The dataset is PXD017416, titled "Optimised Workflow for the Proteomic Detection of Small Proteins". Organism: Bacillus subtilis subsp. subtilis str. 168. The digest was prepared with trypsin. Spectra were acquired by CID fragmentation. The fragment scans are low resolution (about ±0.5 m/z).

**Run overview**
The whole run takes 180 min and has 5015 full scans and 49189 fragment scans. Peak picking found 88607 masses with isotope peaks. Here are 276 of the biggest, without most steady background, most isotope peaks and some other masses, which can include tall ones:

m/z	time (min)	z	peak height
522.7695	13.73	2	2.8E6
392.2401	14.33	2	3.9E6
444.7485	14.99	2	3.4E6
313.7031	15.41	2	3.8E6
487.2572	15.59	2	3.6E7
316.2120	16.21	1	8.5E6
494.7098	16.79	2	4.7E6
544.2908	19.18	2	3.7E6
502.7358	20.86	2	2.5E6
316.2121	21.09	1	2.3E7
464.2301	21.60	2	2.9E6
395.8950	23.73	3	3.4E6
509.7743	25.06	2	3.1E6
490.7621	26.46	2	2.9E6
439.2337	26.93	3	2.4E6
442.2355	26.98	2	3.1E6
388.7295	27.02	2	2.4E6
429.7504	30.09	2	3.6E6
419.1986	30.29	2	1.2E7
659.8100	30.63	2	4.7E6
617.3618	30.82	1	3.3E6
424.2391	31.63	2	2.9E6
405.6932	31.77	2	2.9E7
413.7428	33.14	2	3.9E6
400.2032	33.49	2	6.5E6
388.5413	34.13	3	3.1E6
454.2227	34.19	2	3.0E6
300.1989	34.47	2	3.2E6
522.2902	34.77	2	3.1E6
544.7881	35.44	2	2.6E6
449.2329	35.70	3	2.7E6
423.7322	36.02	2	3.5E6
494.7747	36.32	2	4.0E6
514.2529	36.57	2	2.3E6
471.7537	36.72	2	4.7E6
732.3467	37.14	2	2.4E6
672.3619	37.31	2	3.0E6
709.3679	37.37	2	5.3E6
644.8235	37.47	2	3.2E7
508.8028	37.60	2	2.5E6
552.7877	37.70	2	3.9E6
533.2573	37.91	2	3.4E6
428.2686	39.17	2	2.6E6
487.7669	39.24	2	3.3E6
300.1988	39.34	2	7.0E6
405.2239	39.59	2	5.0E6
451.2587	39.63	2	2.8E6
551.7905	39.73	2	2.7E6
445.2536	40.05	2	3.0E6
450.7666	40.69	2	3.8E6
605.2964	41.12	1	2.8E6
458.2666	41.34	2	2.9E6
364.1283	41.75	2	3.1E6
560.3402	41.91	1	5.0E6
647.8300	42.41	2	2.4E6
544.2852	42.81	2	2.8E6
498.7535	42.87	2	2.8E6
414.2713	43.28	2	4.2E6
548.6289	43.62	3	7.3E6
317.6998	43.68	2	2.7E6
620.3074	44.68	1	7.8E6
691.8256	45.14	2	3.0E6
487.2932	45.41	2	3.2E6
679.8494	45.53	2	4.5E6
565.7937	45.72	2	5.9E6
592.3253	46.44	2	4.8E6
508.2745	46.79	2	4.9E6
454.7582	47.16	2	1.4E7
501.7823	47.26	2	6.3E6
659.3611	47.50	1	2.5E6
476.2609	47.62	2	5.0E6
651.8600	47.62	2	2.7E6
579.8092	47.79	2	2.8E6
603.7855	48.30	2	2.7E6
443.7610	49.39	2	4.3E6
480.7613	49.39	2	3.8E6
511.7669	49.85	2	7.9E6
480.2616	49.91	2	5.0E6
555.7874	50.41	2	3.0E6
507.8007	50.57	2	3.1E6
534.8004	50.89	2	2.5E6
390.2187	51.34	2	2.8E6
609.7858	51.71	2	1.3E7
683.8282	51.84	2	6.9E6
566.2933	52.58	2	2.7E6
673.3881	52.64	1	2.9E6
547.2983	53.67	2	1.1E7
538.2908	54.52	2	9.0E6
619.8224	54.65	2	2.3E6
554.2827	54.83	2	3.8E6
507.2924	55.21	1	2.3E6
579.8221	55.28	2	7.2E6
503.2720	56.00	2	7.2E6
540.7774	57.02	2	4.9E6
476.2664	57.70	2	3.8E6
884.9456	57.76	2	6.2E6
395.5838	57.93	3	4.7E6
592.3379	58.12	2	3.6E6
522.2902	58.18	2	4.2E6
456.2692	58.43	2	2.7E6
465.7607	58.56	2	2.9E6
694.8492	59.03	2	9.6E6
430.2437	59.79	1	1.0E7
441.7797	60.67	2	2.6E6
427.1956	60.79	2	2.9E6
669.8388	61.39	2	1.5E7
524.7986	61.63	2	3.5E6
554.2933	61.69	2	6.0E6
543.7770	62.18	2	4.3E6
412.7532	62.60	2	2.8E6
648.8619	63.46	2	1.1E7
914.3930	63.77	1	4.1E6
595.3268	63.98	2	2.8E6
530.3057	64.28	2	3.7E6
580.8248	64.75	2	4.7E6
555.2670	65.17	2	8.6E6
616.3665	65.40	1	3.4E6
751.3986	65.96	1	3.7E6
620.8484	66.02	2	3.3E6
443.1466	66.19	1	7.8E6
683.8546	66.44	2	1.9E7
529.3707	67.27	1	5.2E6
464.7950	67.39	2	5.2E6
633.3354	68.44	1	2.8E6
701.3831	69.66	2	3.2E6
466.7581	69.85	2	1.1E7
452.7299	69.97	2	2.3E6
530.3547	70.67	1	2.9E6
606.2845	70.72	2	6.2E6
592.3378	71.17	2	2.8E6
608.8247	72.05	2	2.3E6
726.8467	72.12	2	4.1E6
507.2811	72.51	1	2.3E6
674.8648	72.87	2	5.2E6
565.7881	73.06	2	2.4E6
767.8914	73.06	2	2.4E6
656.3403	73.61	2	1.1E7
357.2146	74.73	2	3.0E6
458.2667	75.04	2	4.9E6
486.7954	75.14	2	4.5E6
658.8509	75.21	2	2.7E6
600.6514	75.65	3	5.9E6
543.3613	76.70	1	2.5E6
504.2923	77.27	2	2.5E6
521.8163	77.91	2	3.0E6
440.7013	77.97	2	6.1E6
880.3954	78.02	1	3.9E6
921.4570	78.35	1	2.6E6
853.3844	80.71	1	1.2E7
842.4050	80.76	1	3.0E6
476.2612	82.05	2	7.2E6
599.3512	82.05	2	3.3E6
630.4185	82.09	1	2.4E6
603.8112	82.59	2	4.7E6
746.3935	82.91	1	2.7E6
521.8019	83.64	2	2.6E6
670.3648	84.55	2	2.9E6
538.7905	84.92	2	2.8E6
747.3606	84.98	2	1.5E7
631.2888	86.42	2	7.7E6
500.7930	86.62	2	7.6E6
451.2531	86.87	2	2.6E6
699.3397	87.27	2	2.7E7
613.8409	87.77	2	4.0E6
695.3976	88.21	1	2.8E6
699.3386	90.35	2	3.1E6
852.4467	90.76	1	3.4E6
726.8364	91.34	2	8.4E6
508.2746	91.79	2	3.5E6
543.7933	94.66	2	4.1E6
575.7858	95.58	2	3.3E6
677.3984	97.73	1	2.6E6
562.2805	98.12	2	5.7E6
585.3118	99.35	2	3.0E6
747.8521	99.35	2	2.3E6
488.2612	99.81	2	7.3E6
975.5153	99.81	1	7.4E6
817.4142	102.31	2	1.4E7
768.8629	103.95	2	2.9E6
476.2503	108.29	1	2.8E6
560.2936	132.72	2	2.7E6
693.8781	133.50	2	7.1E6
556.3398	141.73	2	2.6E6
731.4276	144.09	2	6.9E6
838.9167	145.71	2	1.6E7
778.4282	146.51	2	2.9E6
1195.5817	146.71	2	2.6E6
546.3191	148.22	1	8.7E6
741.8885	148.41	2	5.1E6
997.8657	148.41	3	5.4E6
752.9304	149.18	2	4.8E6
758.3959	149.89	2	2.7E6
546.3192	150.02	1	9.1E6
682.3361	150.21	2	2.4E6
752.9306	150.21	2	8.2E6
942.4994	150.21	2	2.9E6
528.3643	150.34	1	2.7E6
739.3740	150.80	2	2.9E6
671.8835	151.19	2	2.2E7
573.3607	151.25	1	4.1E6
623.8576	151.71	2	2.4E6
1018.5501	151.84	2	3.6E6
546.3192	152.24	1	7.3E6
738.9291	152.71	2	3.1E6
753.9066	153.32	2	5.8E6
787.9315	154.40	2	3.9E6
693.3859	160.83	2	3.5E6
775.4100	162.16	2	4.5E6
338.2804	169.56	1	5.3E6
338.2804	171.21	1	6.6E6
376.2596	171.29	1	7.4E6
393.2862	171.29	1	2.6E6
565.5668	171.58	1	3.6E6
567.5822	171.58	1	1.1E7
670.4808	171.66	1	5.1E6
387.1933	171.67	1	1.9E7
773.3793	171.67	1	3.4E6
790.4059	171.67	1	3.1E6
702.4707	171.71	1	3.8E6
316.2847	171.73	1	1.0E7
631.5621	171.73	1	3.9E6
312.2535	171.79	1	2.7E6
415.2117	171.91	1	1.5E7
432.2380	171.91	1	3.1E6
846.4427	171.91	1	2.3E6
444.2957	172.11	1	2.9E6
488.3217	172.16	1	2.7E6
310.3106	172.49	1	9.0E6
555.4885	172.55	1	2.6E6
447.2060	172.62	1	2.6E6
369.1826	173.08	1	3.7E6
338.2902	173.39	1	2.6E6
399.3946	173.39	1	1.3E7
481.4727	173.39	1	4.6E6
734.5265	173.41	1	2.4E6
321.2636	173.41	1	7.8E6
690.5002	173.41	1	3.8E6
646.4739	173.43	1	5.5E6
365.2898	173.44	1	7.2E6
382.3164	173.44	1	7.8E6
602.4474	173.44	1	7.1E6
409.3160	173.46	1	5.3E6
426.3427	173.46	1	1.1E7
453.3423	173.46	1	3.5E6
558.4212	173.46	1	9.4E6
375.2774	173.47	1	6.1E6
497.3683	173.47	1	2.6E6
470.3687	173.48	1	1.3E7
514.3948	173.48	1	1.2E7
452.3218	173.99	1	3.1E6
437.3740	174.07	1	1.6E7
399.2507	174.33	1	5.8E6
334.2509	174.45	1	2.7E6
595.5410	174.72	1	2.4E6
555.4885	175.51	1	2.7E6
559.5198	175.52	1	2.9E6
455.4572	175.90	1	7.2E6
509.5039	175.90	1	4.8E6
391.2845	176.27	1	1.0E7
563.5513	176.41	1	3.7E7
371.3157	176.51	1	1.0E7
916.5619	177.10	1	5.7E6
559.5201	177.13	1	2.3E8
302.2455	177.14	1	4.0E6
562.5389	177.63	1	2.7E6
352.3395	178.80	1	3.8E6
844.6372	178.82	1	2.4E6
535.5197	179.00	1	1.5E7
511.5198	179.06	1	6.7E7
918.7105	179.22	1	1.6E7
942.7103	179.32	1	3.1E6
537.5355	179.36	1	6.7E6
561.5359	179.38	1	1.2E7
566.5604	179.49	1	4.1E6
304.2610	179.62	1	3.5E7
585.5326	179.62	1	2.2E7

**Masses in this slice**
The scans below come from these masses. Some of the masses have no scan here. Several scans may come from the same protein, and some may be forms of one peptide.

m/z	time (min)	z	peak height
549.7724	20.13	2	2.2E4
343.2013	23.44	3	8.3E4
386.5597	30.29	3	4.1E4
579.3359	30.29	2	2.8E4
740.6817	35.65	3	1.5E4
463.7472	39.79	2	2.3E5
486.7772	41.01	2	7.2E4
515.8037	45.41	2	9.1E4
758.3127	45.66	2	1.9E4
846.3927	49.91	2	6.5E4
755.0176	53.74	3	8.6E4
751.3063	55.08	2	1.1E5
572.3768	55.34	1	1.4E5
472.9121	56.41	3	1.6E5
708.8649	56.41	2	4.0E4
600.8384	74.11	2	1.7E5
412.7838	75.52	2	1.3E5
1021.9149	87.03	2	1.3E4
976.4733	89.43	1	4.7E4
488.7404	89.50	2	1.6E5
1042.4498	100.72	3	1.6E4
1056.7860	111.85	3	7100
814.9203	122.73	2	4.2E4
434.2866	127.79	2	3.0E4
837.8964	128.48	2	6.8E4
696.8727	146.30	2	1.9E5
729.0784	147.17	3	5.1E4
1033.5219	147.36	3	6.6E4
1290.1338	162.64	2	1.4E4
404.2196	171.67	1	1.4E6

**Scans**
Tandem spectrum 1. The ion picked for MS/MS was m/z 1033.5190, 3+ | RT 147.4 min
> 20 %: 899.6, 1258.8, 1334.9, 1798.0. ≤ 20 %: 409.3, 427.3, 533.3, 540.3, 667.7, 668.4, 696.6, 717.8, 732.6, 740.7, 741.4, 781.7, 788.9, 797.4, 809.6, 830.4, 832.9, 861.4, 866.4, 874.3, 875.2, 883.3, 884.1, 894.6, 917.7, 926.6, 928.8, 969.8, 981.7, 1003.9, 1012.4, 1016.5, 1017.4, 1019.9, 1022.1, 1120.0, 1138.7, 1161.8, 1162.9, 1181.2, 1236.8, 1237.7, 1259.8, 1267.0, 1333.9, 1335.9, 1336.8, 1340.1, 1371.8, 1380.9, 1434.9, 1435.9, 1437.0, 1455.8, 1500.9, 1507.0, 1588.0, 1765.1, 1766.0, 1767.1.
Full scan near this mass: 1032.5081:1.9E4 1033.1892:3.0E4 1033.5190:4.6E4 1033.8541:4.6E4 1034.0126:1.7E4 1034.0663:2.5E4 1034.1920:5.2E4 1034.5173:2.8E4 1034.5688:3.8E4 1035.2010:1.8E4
Proposed sequence: EGRYNLC(+57.02)PDVQFLATPPVDGAFVQYIK as its M+1 isotope
P(correct): 35%
Could also be: EGRYN(+0.98)LC(+57.02)PDVQFLATPPVDGAFVQYIK (prob. 10%); other (prob. 55%)
Protein: Sorbitol dehydrogenase (gutB, Q06004), if the peptide is right
Annotated peaks, assuming the first: y4-18 = 533.3, y12^2 = 667.7, y13^2 = 717.8, y6 = 797.4, b15^2 or y16^2 = 883.3, y11 = 1236.8, y11 iso1 = 1237.7, y12 = 1333.9, y13 = 1434.9, y13 iso1 = 1435.9

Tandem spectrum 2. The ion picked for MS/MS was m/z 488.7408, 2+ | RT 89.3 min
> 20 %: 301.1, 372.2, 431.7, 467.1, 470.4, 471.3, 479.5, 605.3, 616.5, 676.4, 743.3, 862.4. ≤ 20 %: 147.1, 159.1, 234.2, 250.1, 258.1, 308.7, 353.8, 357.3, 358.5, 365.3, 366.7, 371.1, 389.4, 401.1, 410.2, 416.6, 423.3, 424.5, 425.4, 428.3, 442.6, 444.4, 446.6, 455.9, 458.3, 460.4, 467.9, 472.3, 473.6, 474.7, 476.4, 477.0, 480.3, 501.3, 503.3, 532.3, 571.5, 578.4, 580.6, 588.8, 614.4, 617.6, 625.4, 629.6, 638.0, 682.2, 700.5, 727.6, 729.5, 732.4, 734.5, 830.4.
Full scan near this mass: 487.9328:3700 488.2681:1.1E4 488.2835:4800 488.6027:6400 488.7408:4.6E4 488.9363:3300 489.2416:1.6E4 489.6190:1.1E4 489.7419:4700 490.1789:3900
Proposed sequence: (+43.01)-AWAEELSK
P(correct): 85%
Could also be: other (prob. 15%)
Protein: General stress protein 14 (ywrO, P80871)
Annotated peaks: y1 = 147.1, W immonium = 159.1, y2 = 234.2, b2 = 301.1, b3 = 372.2, y4-18 = 458.3, y4 = 476.4, parent-18^2 = 479.5, b4 = 501.3, y5 = 605.3, y6 = 676.4, b6 = 743.3, b7 = 830.4, y7 = 862.4

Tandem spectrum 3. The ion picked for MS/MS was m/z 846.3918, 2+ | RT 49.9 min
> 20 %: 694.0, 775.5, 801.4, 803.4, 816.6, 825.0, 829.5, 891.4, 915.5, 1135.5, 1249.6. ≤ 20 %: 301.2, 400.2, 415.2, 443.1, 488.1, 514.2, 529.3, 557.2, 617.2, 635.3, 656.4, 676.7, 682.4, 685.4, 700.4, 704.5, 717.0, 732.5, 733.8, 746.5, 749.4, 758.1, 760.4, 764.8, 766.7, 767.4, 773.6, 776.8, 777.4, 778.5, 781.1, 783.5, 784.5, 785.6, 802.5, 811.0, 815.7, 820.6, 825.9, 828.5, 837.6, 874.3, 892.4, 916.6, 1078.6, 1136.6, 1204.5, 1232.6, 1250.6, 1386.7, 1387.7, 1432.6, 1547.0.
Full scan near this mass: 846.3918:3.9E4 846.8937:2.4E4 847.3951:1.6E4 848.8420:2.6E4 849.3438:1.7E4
Proposed sequence: (+43.01)-VYHNGYNPSENNIK
P(correct): 85%
Could also be: other (prob. 15%)
Protein: SPbeta prophage-derived glycosyltransferase SunS (sunS, O31986)
Annotated peaks: a3 = 415.2, b3 = 443.1, a4 = 529.3, b4 = 557.2, y12^2 = 694.0, y6 = 704.5, a6 = 749.4, b6-17 = 760.4, b13^2 = 773.6, y13^2 = 775.5, b6 = 777.4, b6 iso1 = 778.5, y7-18 = 783.5, y7-17 = 784.5, y7-17 iso1 = 785.6, y7 = 801.4, y7 iso1 = 802.5, parent-18^2 = 837.6, b7-17 = 874.3, b7 = 891.4, b7 iso1 = 892.4, y8 = 915.5, y8 iso1 = 916.6, y9 = 1078.6, y10 = 1135.5, y10 iso1 = 1136.6, b10 = 1204.5, y11-17 = 1232.6, y11 = 1249.6, y11 iso1 = 1250.6, y12 = 1386.7, y12 iso1 = 1387.7, b12 = 1432.6

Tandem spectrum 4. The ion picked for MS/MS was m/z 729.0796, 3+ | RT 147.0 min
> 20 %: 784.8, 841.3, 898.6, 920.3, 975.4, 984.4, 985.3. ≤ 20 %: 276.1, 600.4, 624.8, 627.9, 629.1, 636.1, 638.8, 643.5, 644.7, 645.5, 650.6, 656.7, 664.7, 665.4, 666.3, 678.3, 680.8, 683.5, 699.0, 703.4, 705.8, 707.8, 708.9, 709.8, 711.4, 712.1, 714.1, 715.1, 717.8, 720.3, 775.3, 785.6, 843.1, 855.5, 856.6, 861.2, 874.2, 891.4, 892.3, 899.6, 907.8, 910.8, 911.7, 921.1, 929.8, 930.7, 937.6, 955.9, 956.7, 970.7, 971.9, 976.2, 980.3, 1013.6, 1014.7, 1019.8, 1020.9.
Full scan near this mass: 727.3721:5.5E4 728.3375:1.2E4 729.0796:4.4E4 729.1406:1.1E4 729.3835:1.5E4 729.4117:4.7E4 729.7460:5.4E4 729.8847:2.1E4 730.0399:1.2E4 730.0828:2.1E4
Proposed sequence: AFGAGTIIVTDLEPLRLEAAK
P(correct): 90%
Protein: Sorbitol dehydrogenase (gutB, Q06004)
Annotated peaks: b3 = 276.1, b7-18 = 600.4, y11^2 = 627.9, b13^2 = 644.7, a8 = 703.4, y14^2 = 784.8, y15^2 = 841.3, y17^2 = 920.3, y18^2 = 955.9, y19^2 or b19^2 = 984.4

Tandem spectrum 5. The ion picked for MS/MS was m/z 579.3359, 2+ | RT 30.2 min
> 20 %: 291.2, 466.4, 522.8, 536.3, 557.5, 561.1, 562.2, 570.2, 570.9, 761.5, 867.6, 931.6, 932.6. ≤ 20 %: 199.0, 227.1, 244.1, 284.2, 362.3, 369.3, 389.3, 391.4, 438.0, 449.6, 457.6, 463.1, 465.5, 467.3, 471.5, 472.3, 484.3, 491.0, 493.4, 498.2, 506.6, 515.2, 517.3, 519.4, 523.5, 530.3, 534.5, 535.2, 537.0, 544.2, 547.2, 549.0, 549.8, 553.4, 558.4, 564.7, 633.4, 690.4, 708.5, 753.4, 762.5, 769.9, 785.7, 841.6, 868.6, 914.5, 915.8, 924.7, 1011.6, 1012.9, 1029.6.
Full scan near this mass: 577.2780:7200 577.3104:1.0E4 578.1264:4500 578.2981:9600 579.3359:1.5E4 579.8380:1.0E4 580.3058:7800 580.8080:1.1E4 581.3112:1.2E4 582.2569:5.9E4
Proposed sequence: LIGIAQRDGSK
P(correct): 99%
Protein: Homoserine dehydrogenase (hom, P19582)
Annotated peaks: b2 = 227.1, b3 = 284.2, y3 = 291.2, a4 = 369.3, y4-17 = 389.3, y8^2 = 438.0, y9^2 = 466.4, b10^2 = 506.6, y10^2 = 522.8, y5 = 562.2, parent-18^2 = 570.2, y6 = 690.4, y7 = 761.5, y7 iso1 = 762.5, b8 = 867.6, b8 iso1 = 868.6, y9-17 = 914.5, y9 = 931.6, y9 iso1 = 932.6, b10 = 1011.6

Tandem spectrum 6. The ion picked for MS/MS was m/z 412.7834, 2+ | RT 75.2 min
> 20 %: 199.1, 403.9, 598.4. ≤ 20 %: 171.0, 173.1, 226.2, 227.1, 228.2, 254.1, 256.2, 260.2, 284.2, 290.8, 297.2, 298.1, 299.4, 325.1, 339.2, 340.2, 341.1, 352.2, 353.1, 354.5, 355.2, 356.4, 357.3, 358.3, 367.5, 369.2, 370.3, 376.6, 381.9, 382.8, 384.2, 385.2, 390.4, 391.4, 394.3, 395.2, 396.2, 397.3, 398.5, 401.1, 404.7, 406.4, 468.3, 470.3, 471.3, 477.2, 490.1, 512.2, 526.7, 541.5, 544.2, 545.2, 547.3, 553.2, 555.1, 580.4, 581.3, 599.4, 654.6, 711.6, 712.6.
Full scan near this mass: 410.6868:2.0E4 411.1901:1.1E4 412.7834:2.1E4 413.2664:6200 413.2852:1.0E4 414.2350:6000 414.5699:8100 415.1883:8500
Proposed sequence: ILQLPIK
P(correct): 99%
Protein: Homoserine dehydrogenase (hom, P19582)
Annotated peaks: a2 = 199.1, b2 = 227.1, y3-17 = 340.2, b3 = 355.2, y3 = 357.3, y3 iso1 = 358.3, parent-18^2 = 403.9, b4 = 468.3, y4 = 470.3, y4 iso1 = 471.3, b5-18 = 547.3, y5-18 = 580.4, y5-17 = 581.3, y5 = 598.4, y5 iso1 = 599.4, y6 = 711.6, y6 iso1 = 712.6

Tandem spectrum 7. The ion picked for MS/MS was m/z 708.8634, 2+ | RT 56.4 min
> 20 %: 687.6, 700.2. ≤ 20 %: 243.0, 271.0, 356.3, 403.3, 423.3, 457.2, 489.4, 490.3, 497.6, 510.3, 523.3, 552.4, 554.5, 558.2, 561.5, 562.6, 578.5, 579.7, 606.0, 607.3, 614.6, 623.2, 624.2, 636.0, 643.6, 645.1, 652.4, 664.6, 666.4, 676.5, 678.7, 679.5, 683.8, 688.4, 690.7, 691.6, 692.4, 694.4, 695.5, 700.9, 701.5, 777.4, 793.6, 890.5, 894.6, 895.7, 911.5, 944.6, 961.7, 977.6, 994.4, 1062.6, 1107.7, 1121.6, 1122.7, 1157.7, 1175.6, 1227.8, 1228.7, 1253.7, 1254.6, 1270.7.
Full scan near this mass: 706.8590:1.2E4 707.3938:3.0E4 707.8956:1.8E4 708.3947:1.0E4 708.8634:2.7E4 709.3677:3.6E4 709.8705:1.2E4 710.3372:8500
Proposed sequence: (+43.01)-HDNITVRDLYK
P(correct): 85%
Could also be: other (prob. 15%)
Protein: General stress protein 14 (ywrO, P80871)
Annotated peaks: y3 = 423.3, b4 = 523.3, y9^2 = 561.5, b5-17 = 607.3, y5-18 = 676.5, y5 = 694.4, parent-18^2 = 700.2, y6 = 793.6, y7 = 894.6, y7 iso1 = 895.7, b8-17 = 977.6, b8 = 994.4, b9 = 1107.7, y9 = 1121.6, b10-17 = 1253.7, b10-17 iso1 = 1254.6, b10 = 1270.7

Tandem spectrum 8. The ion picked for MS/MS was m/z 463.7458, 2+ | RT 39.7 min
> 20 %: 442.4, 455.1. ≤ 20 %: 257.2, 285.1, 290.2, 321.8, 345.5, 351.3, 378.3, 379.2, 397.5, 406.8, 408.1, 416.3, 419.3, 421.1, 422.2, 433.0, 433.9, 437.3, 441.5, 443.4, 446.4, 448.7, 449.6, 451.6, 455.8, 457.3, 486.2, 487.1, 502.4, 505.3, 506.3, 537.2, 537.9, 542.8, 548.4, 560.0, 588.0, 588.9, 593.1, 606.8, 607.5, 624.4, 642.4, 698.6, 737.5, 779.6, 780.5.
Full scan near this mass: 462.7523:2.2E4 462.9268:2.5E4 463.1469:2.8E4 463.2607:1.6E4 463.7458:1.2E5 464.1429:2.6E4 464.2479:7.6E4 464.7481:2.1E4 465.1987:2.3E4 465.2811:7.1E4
Proposed sequence: (+43.01)-AGIHPNFK
P(correct): 85%
Could also be: other (prob. 15%)
Protein: Large ribosomal subunit protein bL31 (rpmE, Q03223)
Annotated peaks: a3 = 257.2, b3 = 285.1, y6^2 = 378.3, y7^2 = 406.8, b4 = 422.2, parent-18^2 = 455.1, y4 = 505.3, y4 iso1 = 506.3, y5-18 = 624.4, y5 = 642.4, y6-18 = 737.5

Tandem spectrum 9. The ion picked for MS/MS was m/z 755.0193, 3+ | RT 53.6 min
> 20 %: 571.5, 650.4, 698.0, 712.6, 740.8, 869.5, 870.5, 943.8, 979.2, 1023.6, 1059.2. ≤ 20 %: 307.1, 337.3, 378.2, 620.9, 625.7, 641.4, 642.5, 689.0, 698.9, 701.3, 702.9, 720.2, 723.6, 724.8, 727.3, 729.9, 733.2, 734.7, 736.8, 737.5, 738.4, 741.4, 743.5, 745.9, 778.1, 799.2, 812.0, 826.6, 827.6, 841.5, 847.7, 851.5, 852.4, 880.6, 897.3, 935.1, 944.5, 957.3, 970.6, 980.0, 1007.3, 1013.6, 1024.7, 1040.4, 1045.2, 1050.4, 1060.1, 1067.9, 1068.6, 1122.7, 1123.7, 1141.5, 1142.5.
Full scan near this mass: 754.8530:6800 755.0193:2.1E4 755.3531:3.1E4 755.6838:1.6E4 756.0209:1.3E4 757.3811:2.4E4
Proposed sequence: (+43.01)-VGDRVAVEPGVTC(+57.02)GRC(+57.02)EAC(+57.02)K
P(correct): 75%
Could also be: other (prob. 25%)
Protein: Sorbitol dehydrogenase (gutB, Q06004), if the peptide is right
Annotated peaks: y2 = 307.1, y3 = 378.2, y9^2 = 571.5, y10^2 = 620.9, b6 = 641.4, y17^3 or y5-17 = 650.4, y18^3 or y12-18^2 = 689.0, y12^2 = 698.0, b15^2 = 799.2, y14^2 = 812.0, a8 = 841.5, y15^2 = 847.7, b8-18 = 851.5, b8-17 = 852.4, b8 = 869.5, b8 iso1 = 870.5, y7 = 880.6, y16^2 = 897.3, b17^2 = 943.8, b18^2 = 979.2, b10 = 1023.6, b10 iso1 = 1024.7, y8 = 1040.4, b19^2 = 1059.2, b11 = 1122.7, y9 = 1141.5, y9 iso1 = 1142.5

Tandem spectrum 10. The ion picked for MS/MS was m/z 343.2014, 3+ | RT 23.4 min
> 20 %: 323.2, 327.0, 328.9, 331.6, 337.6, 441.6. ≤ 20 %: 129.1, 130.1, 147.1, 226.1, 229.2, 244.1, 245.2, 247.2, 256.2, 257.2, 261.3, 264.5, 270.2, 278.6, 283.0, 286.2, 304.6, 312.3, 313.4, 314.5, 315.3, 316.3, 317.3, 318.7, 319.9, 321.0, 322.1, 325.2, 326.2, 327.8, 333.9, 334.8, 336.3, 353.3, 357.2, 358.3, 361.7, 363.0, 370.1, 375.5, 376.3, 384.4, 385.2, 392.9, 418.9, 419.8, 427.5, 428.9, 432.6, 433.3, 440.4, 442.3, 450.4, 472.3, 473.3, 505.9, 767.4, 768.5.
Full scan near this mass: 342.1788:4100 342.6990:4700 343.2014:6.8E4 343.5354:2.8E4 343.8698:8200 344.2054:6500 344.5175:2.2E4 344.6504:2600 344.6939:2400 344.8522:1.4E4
Proposed sequence: (+43.01)-KREVDLPK
P(correct): 80%
Could also be: K(+43.01)REVDLPK (prob. 5%); other (prob. 15%)
Localization is not certain.
Protein: Homoserine dehydrogenase (hom, P19582)
Annotated peaks, assuming the first: y1-18 = 129.1, y1 = 147.1, y2 = 244.1, b5-18^2 = 327.0, b5^2 = 336.3, parent-18^3 = 337.6, y3 = 357.2, y3 iso1 = 358.3, y7^2 = 428.9, b7^2 = 441.6, y4 = 472.3, y4 iso1 = 473.3

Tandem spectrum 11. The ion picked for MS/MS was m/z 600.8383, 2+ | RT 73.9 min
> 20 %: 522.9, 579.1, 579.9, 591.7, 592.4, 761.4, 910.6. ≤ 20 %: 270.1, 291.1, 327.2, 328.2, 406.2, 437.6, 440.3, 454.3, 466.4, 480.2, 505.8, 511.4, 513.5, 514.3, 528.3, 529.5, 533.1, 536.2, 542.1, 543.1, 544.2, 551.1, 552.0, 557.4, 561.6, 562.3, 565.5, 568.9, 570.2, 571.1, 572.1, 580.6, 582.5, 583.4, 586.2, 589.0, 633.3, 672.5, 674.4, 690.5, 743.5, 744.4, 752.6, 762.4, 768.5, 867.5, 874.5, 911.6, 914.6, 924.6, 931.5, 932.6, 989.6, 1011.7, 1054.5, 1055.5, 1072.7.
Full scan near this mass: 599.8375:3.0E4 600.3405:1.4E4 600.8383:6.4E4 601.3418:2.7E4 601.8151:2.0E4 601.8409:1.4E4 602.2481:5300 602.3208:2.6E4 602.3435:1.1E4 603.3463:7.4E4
Compared with scan 5, the neutral mass is about 43.00 Da heavier. Recurring here: that scan's y3, y5, y6, y7, y9, y9^2 and y10^2. Moved by the same mass: that scan's b3 to 327.2, b8 to 910.6, b10 to 1054.5.
Proposed sequence: (+43.01)-LIGIAQRDGSK
P(correct): 90%
Protein: Homoserine dehydrogenase (hom, P19582)
Annotated peaks: y3 = 291.1, b3 = 327.2, y4 = 406.2, b4 = 440.3, y9^2 = 466.4, b5 = 511.4, y10^2 = 522.9, y5 = 562.3, parent-18^2 = 591.7, y6 = 690.5, y7-18 = 743.5, y7 = 761.4, y7 iso1 = 762.4, y8 = 874.5, b8 = 910.6, b8 iso1 = 911.6, y9-17 = 914.6, y9 = 931.5, y9 iso1 = 932.6, b10 = 1054.5, b10 iso1 = 1055.5

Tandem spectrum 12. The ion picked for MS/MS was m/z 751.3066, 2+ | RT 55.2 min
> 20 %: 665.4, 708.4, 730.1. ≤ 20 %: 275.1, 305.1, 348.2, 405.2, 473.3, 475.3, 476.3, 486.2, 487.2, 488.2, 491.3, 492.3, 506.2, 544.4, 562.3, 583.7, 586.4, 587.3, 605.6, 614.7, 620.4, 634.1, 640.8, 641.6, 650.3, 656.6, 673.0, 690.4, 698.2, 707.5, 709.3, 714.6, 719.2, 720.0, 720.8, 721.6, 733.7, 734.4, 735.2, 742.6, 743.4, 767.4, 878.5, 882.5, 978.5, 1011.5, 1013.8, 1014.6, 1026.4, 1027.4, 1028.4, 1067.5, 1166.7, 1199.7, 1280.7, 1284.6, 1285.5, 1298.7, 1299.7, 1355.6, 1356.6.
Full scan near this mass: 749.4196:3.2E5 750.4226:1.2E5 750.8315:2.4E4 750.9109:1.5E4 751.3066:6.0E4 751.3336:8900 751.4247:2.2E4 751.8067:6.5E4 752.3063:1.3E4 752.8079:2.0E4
Proposed sequence: (+43.01)-C(+57.02)AC(+57.02)GNEFETGSVK
P(correct): 40%
Could also be: other (prob. 60%)
Protein: Large ribosomal subunit protein bL31 (rpmE, Q03223), if the peptide is right
Annotated peaks: b2 = 275.1, y5-18 = 473.3, y5 = 491.3, y6 = 620.4, b6 = 735.2, parent-18^2 = 742.6, y7 = 767.4, y8-18 = 878.5, b8 = 1011.5, y10 = 1067.5, b12 = 1355.6, b12 iso1 = 1356.6

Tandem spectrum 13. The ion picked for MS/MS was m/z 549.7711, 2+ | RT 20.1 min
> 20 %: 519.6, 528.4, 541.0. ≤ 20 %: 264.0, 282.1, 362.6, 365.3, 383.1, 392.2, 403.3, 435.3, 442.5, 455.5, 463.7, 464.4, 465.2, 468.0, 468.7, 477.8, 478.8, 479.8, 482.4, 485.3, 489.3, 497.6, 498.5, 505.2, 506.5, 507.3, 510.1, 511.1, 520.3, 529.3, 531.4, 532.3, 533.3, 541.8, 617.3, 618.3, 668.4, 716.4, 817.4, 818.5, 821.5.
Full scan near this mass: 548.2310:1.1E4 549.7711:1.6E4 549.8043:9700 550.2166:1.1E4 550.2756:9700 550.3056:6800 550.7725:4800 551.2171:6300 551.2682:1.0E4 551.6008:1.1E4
Proposed sequence: (+43.01)-THTVPQNMK
P(correct): 90%
Protein: Sorbitol dehydrogenase (gutB, Q06004)
Annotated peaks: b3-18 = 365.3, b3 = 383.1, b4-18 = 464.4, b4-18 iso1 = 465.2, y8^2 = 477.8, b4 = 482.4, parent-18^2 = 541.0, y5 = 617.3, y5 iso1 = 618.3, y6 = 716.4, y7 = 817.4, y7 iso1 = 818.5

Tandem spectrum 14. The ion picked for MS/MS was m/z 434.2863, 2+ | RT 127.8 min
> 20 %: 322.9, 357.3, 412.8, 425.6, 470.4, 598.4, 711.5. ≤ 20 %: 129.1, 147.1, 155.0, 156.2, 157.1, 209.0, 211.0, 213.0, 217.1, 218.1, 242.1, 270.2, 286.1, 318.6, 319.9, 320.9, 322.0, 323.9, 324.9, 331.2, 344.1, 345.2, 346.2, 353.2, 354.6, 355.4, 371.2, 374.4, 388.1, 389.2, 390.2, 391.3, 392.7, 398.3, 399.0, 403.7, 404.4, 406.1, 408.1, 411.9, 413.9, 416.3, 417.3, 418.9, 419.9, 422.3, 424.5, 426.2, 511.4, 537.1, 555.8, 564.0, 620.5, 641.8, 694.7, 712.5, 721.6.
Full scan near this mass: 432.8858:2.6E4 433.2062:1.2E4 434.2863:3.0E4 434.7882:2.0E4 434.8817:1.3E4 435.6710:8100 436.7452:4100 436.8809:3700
Relative to scan 6, this peptide measures about 43.01 Da heavier. Shared peaks include scan 6's y3, y4, y5 and y6. Moved by the same mass: scan 6's b2 to 270.2, b3 to 398.3, b4 to 511.4.
Proposed sequence: (+43.01)-ILQLPIK
P(correct): 90%
Protein: Homoserine dehydrogenase (hom, P19582)
Annotated peaks: a1 or y1-18 = 129.1, y1 = 147.1, b1 = 157.1, b2 = 270.2, y3 = 357.3, b3 = 398.3, parent-18^2 = 425.6, y4 = 470.4, b4 = 511.4, y5 = 598.4, y6 = 711.5, y6 iso1 = 712.5, b6 = 721.6

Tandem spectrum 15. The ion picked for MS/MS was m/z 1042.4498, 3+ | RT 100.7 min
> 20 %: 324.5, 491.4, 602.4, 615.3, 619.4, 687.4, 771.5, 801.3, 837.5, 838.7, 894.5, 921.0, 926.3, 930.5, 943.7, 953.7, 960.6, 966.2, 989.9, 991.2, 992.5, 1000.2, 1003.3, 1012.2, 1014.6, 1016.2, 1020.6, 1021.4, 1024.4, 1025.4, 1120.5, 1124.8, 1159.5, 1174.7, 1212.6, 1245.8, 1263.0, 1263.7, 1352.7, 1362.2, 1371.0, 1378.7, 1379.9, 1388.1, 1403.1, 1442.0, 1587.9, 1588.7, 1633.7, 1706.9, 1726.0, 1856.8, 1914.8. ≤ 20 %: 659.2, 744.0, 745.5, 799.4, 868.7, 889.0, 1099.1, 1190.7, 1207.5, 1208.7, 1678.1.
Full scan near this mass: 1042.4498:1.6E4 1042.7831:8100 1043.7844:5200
Proposed sequence: SERLEALMDEGGLADC(+57.02)GNSQNC(+57.02)VQSC(+57.02)PK
P(correct): 90%
Protein: Succinate dehydrogenase iron-sulfur subunit (sdhB, P08066)
Annotated peaks: y4 = 491.4, y5-17 = 602.4, b5 = 615.3, y5 = 619.4, a7 = 771.5, b7 = 799.4, b8 = 930.5, y8 = 992.5, b19^2 = 1003.3, y9 = 1120.5, b21^2 = 1124.8, b10 = 1174.7, y10 = 1207.5, b25-18^2 = 1352.7, y12 = 1378.7, y12 iso1 = 1379.9, b26^2 = 1442.0, b15 = 1587.9, b15 iso1 = 1588.7

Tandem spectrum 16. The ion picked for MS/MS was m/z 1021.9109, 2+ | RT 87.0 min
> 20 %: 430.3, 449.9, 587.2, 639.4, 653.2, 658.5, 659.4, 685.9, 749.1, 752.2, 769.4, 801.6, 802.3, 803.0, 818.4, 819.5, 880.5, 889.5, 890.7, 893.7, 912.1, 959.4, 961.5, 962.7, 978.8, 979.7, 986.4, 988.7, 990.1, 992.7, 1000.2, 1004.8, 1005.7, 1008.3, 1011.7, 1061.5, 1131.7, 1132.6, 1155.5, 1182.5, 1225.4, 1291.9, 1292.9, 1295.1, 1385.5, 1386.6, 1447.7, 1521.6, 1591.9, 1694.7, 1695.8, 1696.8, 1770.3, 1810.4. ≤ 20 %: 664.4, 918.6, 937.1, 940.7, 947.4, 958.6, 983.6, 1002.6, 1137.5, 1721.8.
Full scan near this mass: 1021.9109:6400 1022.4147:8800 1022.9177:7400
Proposed sequence: (+43.01)-C(+57.02)MTC(+57.02)GVC(+57.02)LEAC(+57.02)PNVNSK
P(correct): 90%
Protein: Succinate dehydrogenase iron-sulfur subunit (sdhB, P08066)
Annotated peaks: y4-17 = 430.3, b5 = 653.2, y6 = 658.5, b6 = 752.2, y7-17 = 801.6, y7 = 818.4, y8 = 889.5, y10 = 1131.7, y10 iso1 = 1132.6, b10 = 1225.4, y11 = 1291.9, y11 iso1 = 1292.9, b11 = 1385.5, b11 iso1 = 1386.6, y13 = 1447.7, b14 = 1695.8, b14 iso1 = 1696.8

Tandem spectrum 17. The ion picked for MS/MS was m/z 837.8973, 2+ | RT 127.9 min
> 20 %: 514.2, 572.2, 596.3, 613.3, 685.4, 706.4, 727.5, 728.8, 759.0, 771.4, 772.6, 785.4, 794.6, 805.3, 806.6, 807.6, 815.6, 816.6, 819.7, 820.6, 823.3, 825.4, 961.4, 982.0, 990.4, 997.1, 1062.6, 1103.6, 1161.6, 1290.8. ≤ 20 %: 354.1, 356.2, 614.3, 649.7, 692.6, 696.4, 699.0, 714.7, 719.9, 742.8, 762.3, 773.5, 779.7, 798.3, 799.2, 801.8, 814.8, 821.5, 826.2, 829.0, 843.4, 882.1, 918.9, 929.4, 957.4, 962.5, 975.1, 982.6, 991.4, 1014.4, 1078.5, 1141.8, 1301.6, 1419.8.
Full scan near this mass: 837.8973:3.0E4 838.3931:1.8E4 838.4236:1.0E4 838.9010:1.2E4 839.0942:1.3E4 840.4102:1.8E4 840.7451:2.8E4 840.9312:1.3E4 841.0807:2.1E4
Proposed sequence: no confident match

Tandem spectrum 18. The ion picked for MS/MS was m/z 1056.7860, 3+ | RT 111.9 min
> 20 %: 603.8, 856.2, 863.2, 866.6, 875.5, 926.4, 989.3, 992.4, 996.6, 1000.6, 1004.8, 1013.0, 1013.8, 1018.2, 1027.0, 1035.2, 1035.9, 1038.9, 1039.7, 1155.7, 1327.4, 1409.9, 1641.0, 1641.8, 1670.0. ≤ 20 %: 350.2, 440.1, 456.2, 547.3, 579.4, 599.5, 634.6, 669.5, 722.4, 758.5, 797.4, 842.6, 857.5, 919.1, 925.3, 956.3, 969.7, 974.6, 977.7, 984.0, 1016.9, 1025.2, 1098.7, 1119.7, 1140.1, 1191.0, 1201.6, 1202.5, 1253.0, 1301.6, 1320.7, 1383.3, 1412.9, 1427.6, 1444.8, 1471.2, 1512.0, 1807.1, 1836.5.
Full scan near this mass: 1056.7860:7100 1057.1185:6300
Proposed sequence: (+43.01)-SERLEALMDEGGLADC(+57.02)GNSQNC(+57.02)VQSC(+57.02)PK
P(correct): 35%
Could also be: other (prob. 65%)
Protein: Succinate dehydrogenase iron-sulfur subunit (sdhB, P08066), if the peptide is right
Annotated peaks: b14^2 = 758.5, b7 = 842.6, y15^2 = 863.2, y8 = 992.4, y27^3 = 1013.8, b19^2 = 1025.2, y20^2 = 1098.7, y24^2 = 1320.7, b25^2 = 1383.3, b13-17 = 1427.6, b13 = 1444.8, b27^2 = 1512.0

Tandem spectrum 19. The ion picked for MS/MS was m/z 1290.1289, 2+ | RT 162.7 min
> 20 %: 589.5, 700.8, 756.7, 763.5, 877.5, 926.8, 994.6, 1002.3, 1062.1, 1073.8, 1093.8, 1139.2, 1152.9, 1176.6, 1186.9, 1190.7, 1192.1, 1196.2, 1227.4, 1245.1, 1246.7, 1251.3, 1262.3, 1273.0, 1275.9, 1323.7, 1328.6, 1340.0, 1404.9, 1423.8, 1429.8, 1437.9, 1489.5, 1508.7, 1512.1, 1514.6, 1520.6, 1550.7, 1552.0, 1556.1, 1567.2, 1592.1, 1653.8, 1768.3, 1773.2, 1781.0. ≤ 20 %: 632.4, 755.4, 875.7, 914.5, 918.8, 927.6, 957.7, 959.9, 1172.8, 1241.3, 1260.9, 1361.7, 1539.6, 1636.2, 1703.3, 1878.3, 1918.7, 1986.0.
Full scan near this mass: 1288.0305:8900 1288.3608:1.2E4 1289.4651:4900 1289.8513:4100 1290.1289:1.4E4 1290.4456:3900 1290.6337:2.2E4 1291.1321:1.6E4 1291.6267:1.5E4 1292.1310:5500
Proposed sequence: none found

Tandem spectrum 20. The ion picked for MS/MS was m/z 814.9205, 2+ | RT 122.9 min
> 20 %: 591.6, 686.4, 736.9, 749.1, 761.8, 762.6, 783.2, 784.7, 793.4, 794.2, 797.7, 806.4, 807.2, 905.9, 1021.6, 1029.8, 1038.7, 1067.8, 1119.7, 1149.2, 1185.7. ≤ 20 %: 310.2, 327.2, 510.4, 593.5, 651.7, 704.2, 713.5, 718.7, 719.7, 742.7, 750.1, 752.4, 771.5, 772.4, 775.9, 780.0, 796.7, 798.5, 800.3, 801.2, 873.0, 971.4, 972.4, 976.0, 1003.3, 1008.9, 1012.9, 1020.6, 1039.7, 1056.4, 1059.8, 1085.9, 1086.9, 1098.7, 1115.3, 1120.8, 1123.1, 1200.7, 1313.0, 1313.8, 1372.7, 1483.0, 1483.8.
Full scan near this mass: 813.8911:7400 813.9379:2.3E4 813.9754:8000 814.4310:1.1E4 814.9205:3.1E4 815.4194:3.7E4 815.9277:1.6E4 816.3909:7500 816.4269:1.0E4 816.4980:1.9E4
Proposed sequence: (+43.01)-ITSVFSERGVSFEK
P(correct): 85%
Could also be: other (prob. 15%)
Protein: Homoserine dehydrogenase (hom, P19582)
Annotated peaks: b3-18 = 327.2, y4 = 510.4, b5 = 591.6, y10^2 = 593.5, y13^2 = 736.9, parent-18^2 = 806.4, b9 = 1020.6, y9-17 = 1021.6, y9 = 1038.7, y9 iso1 = 1039.7, b10 = 1119.7, b10 iso1 = 1120.8, y10 = 1185.7, b13 = 1483.0, b13 iso1 = 1483.8

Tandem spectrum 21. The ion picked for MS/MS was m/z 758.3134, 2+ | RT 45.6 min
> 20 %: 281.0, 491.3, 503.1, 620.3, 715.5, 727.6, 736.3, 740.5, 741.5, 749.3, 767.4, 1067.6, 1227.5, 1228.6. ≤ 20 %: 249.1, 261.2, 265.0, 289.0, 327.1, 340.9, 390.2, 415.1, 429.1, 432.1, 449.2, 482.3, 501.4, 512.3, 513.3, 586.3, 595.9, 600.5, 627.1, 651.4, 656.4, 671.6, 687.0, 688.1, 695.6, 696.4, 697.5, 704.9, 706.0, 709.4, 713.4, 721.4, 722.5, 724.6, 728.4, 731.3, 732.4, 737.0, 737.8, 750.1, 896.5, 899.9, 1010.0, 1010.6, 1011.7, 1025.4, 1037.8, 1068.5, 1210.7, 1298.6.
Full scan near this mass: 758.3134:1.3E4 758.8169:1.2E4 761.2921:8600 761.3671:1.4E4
Proposed sequence: (+57.02)-C(+57.02)AC(+57.02)GNEFETGSVK
P(correct): 90%
Protein: Large ribosomal subunit protein bL31 (rpmE, Q03223)
Annotated peaks: a2 = 261.2, b2 = 289.0, y4 = 390.2, b3 = 449.2, y5 = 491.3, b5 or y6 = 620.3, b6-18 = 731.3, y7 = 767.4, y8 = 896.5, y9 = 1010.6, b8 = 1025.4, y10 = 1067.6, y10 iso1 = 1068.5, y11 = 1227.5, y11 iso1 = 1228.6, y12 = 1298.6

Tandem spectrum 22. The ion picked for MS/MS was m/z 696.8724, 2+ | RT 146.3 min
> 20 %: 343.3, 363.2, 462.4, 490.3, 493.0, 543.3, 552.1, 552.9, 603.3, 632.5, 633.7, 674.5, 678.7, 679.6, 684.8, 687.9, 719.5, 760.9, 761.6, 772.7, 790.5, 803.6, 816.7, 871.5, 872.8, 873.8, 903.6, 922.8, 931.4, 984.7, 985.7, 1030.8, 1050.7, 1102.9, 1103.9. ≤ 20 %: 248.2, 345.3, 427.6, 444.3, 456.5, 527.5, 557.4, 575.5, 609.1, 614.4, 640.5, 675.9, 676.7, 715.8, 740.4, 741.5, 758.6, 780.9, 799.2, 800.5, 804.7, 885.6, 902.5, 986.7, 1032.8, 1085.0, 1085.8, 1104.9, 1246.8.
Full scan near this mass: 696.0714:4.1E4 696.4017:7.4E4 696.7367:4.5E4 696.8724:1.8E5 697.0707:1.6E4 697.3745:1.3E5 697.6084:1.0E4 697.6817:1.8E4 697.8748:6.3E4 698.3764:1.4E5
Proposed sequence: (+43.01)-GIEFLASGIVDTK
P(correct): 90%
Protein: Sorbitol dehydrogenase (gutB, Q06004)
Annotated peaks: y2 = 248.2, b3 = 343.3, y3-18 = 345.3, y3 = 363.2, y4-18 = 444.3, y4 = 462.4, b4 = 490.3, y5-18 = 557.4, y5 = 575.5, b5 = 603.3, y6-18 = 614.4, y6 = 632.5, b6 = 674.5, parent-18^2 = 687.9, y7 = 719.5, b7 = 761.6, y8 = 790.5, b8-18 = 800.5, y9 = 903.6, b10 = 1030.8, y10 = 1050.7, b12 = 1246.8

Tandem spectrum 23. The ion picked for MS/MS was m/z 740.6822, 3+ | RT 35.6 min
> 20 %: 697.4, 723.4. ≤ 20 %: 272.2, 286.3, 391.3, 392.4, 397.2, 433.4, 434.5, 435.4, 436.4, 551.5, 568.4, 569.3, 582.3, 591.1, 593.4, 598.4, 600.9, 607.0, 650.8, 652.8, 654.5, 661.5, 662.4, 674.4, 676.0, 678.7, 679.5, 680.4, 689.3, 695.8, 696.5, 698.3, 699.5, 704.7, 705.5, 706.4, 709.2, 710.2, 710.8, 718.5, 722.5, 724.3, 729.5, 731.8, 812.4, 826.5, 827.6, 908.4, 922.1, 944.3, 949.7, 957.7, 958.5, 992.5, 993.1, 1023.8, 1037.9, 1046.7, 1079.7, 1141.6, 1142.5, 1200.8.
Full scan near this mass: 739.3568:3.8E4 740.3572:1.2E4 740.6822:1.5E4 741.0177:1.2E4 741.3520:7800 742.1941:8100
Proposed sequence: VGDRVAVEPGVTC(+57.02)GRC(+57.02)EAC(+57.02)K
P(correct): 99%
Protein: Sorbitol dehydrogenase (gutB, Q06004)
Annotated peaks: y11^3 = 433.4, b7-18 = 679.5, b7-17 = 680.4, b7 = 697.4, b7 iso1 = 698.3, b8 = 826.5, b8 iso1 = 827.6, b17^2 = 922.1, b18^2 = 957.7, b19^2 = 1037.9, b11 = 1079.7, y9 = 1141.6, y9 iso1 = 1142.5

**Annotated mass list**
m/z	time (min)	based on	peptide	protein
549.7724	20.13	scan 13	(+43.01)-THTVPQNMK	gutB
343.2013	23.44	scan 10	(+43.01)-KREVDLPK (site uncertain)	hom
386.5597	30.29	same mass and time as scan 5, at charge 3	LIGIAQRDGSK	hom
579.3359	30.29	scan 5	LIGIAQRDGSK	hom
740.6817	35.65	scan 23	VGDRVAVEPGVTC(+57.02)GRC(+57.02)EAC(+57.02)K	gutB
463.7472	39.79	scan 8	(+43.01)-AGIHPNFK	rpmE
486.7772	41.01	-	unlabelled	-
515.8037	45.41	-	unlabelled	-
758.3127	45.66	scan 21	(+57.02)-C(+57.02)AC(+57.02)GNEFETGSVK	rpmE
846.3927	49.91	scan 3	(+43.01)-VYHNGYNPSENNIK	sunS
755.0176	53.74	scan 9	(+43.01)-VGDRVAVEPGVTC(+57.02)GRC(+57.02)EAC(+57.02)K (uncertain)	gutB, if the peptide is right
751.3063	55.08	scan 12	(+43.01)-C(+57.02)AC(+57.02)GNEFETGSVK (only a guess)	rpmE, if the peptide is right
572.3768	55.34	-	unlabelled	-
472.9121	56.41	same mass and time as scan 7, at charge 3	(+43.01)-HDNITVRDLYK	ywrO
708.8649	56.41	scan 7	(+43.01)-HDNITVRDLYK	ywrO
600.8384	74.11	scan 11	(+43.01)-LIGIAQRDGSK	hom
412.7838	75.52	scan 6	ILQLPIK	hom
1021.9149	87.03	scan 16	(+43.01)-C(+57.02)MTC(+57.02)GVC(+57.02)LEAC(+57.02)PNVNSK	sdhB
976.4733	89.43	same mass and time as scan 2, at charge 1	(+43.01)-AWAEELSK	ywrO
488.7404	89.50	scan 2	(+43.01)-AWAEELSK	ywrO
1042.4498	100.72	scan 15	SERLEALMDEGGLADC(+57.02)GNSQNC(+57.02)VQSC(+57.02)PK	sdhB
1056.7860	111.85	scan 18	(+43.01)-SERLEALMDEGGLADC(+57.02)GNSQNC(+57.02)VQSC(+57.02)PK (only a guess)	sdhB, if the peptide is right
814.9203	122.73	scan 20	(+43.01)-ITSVFSERGVSFEK	hom
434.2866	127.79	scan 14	(+43.01)-ILQLPIK	hom
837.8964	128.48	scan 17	unlabelled	-
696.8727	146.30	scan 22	(+43.01)-GIEFLASGIVDTK	gutB
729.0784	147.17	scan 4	AFGAGTIIVTDLEPLRLEAAK	gutB
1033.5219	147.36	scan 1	EGRYNLC(+57.02)PDVQFLATPPVDGAFVQYIK as its M+1 isotope (only a guess)	gutB, if the peptide is right
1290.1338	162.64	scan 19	unlabelled	-
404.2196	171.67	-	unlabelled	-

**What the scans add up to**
- Scans 2 and 7: 2 peptides of General stress protein 14 (ywrO, P80871). These scans cover residues 20-38 of its 175 residues.
- Scans 4, 13, 22 and 23: 4 peptides of Sorbitol dehydrogenase (gutB, Q06004). These scans cover residues 2-10, 88-107, 194-214 and 306-318 of its 353 residues. Scans 1 and 9 may belong here too.
- Scans 5, 6, 10, 11, 14 and 20: 4 peptides of Homoserine dehydrogenase (hom, P19582). These scans cover residues 50-57, 248-258 and 365-385 of its 433 residues.
- Scans 8 and 21: 2 peptides of Large ribosomal subunit protein bL31 (rpmE, Q03223). These scans cover residues 3-10 and 16-28 of its 66 residues. Scan 12 may belong here too.
- Scans 15 and 16: 2 peptides of Succinate dehydrogenase iron-sulfur subunit (sdhB, P08066). These scans cover residues 155-171 and 197-224 of its 253 residues. Scan 18 may belong here too.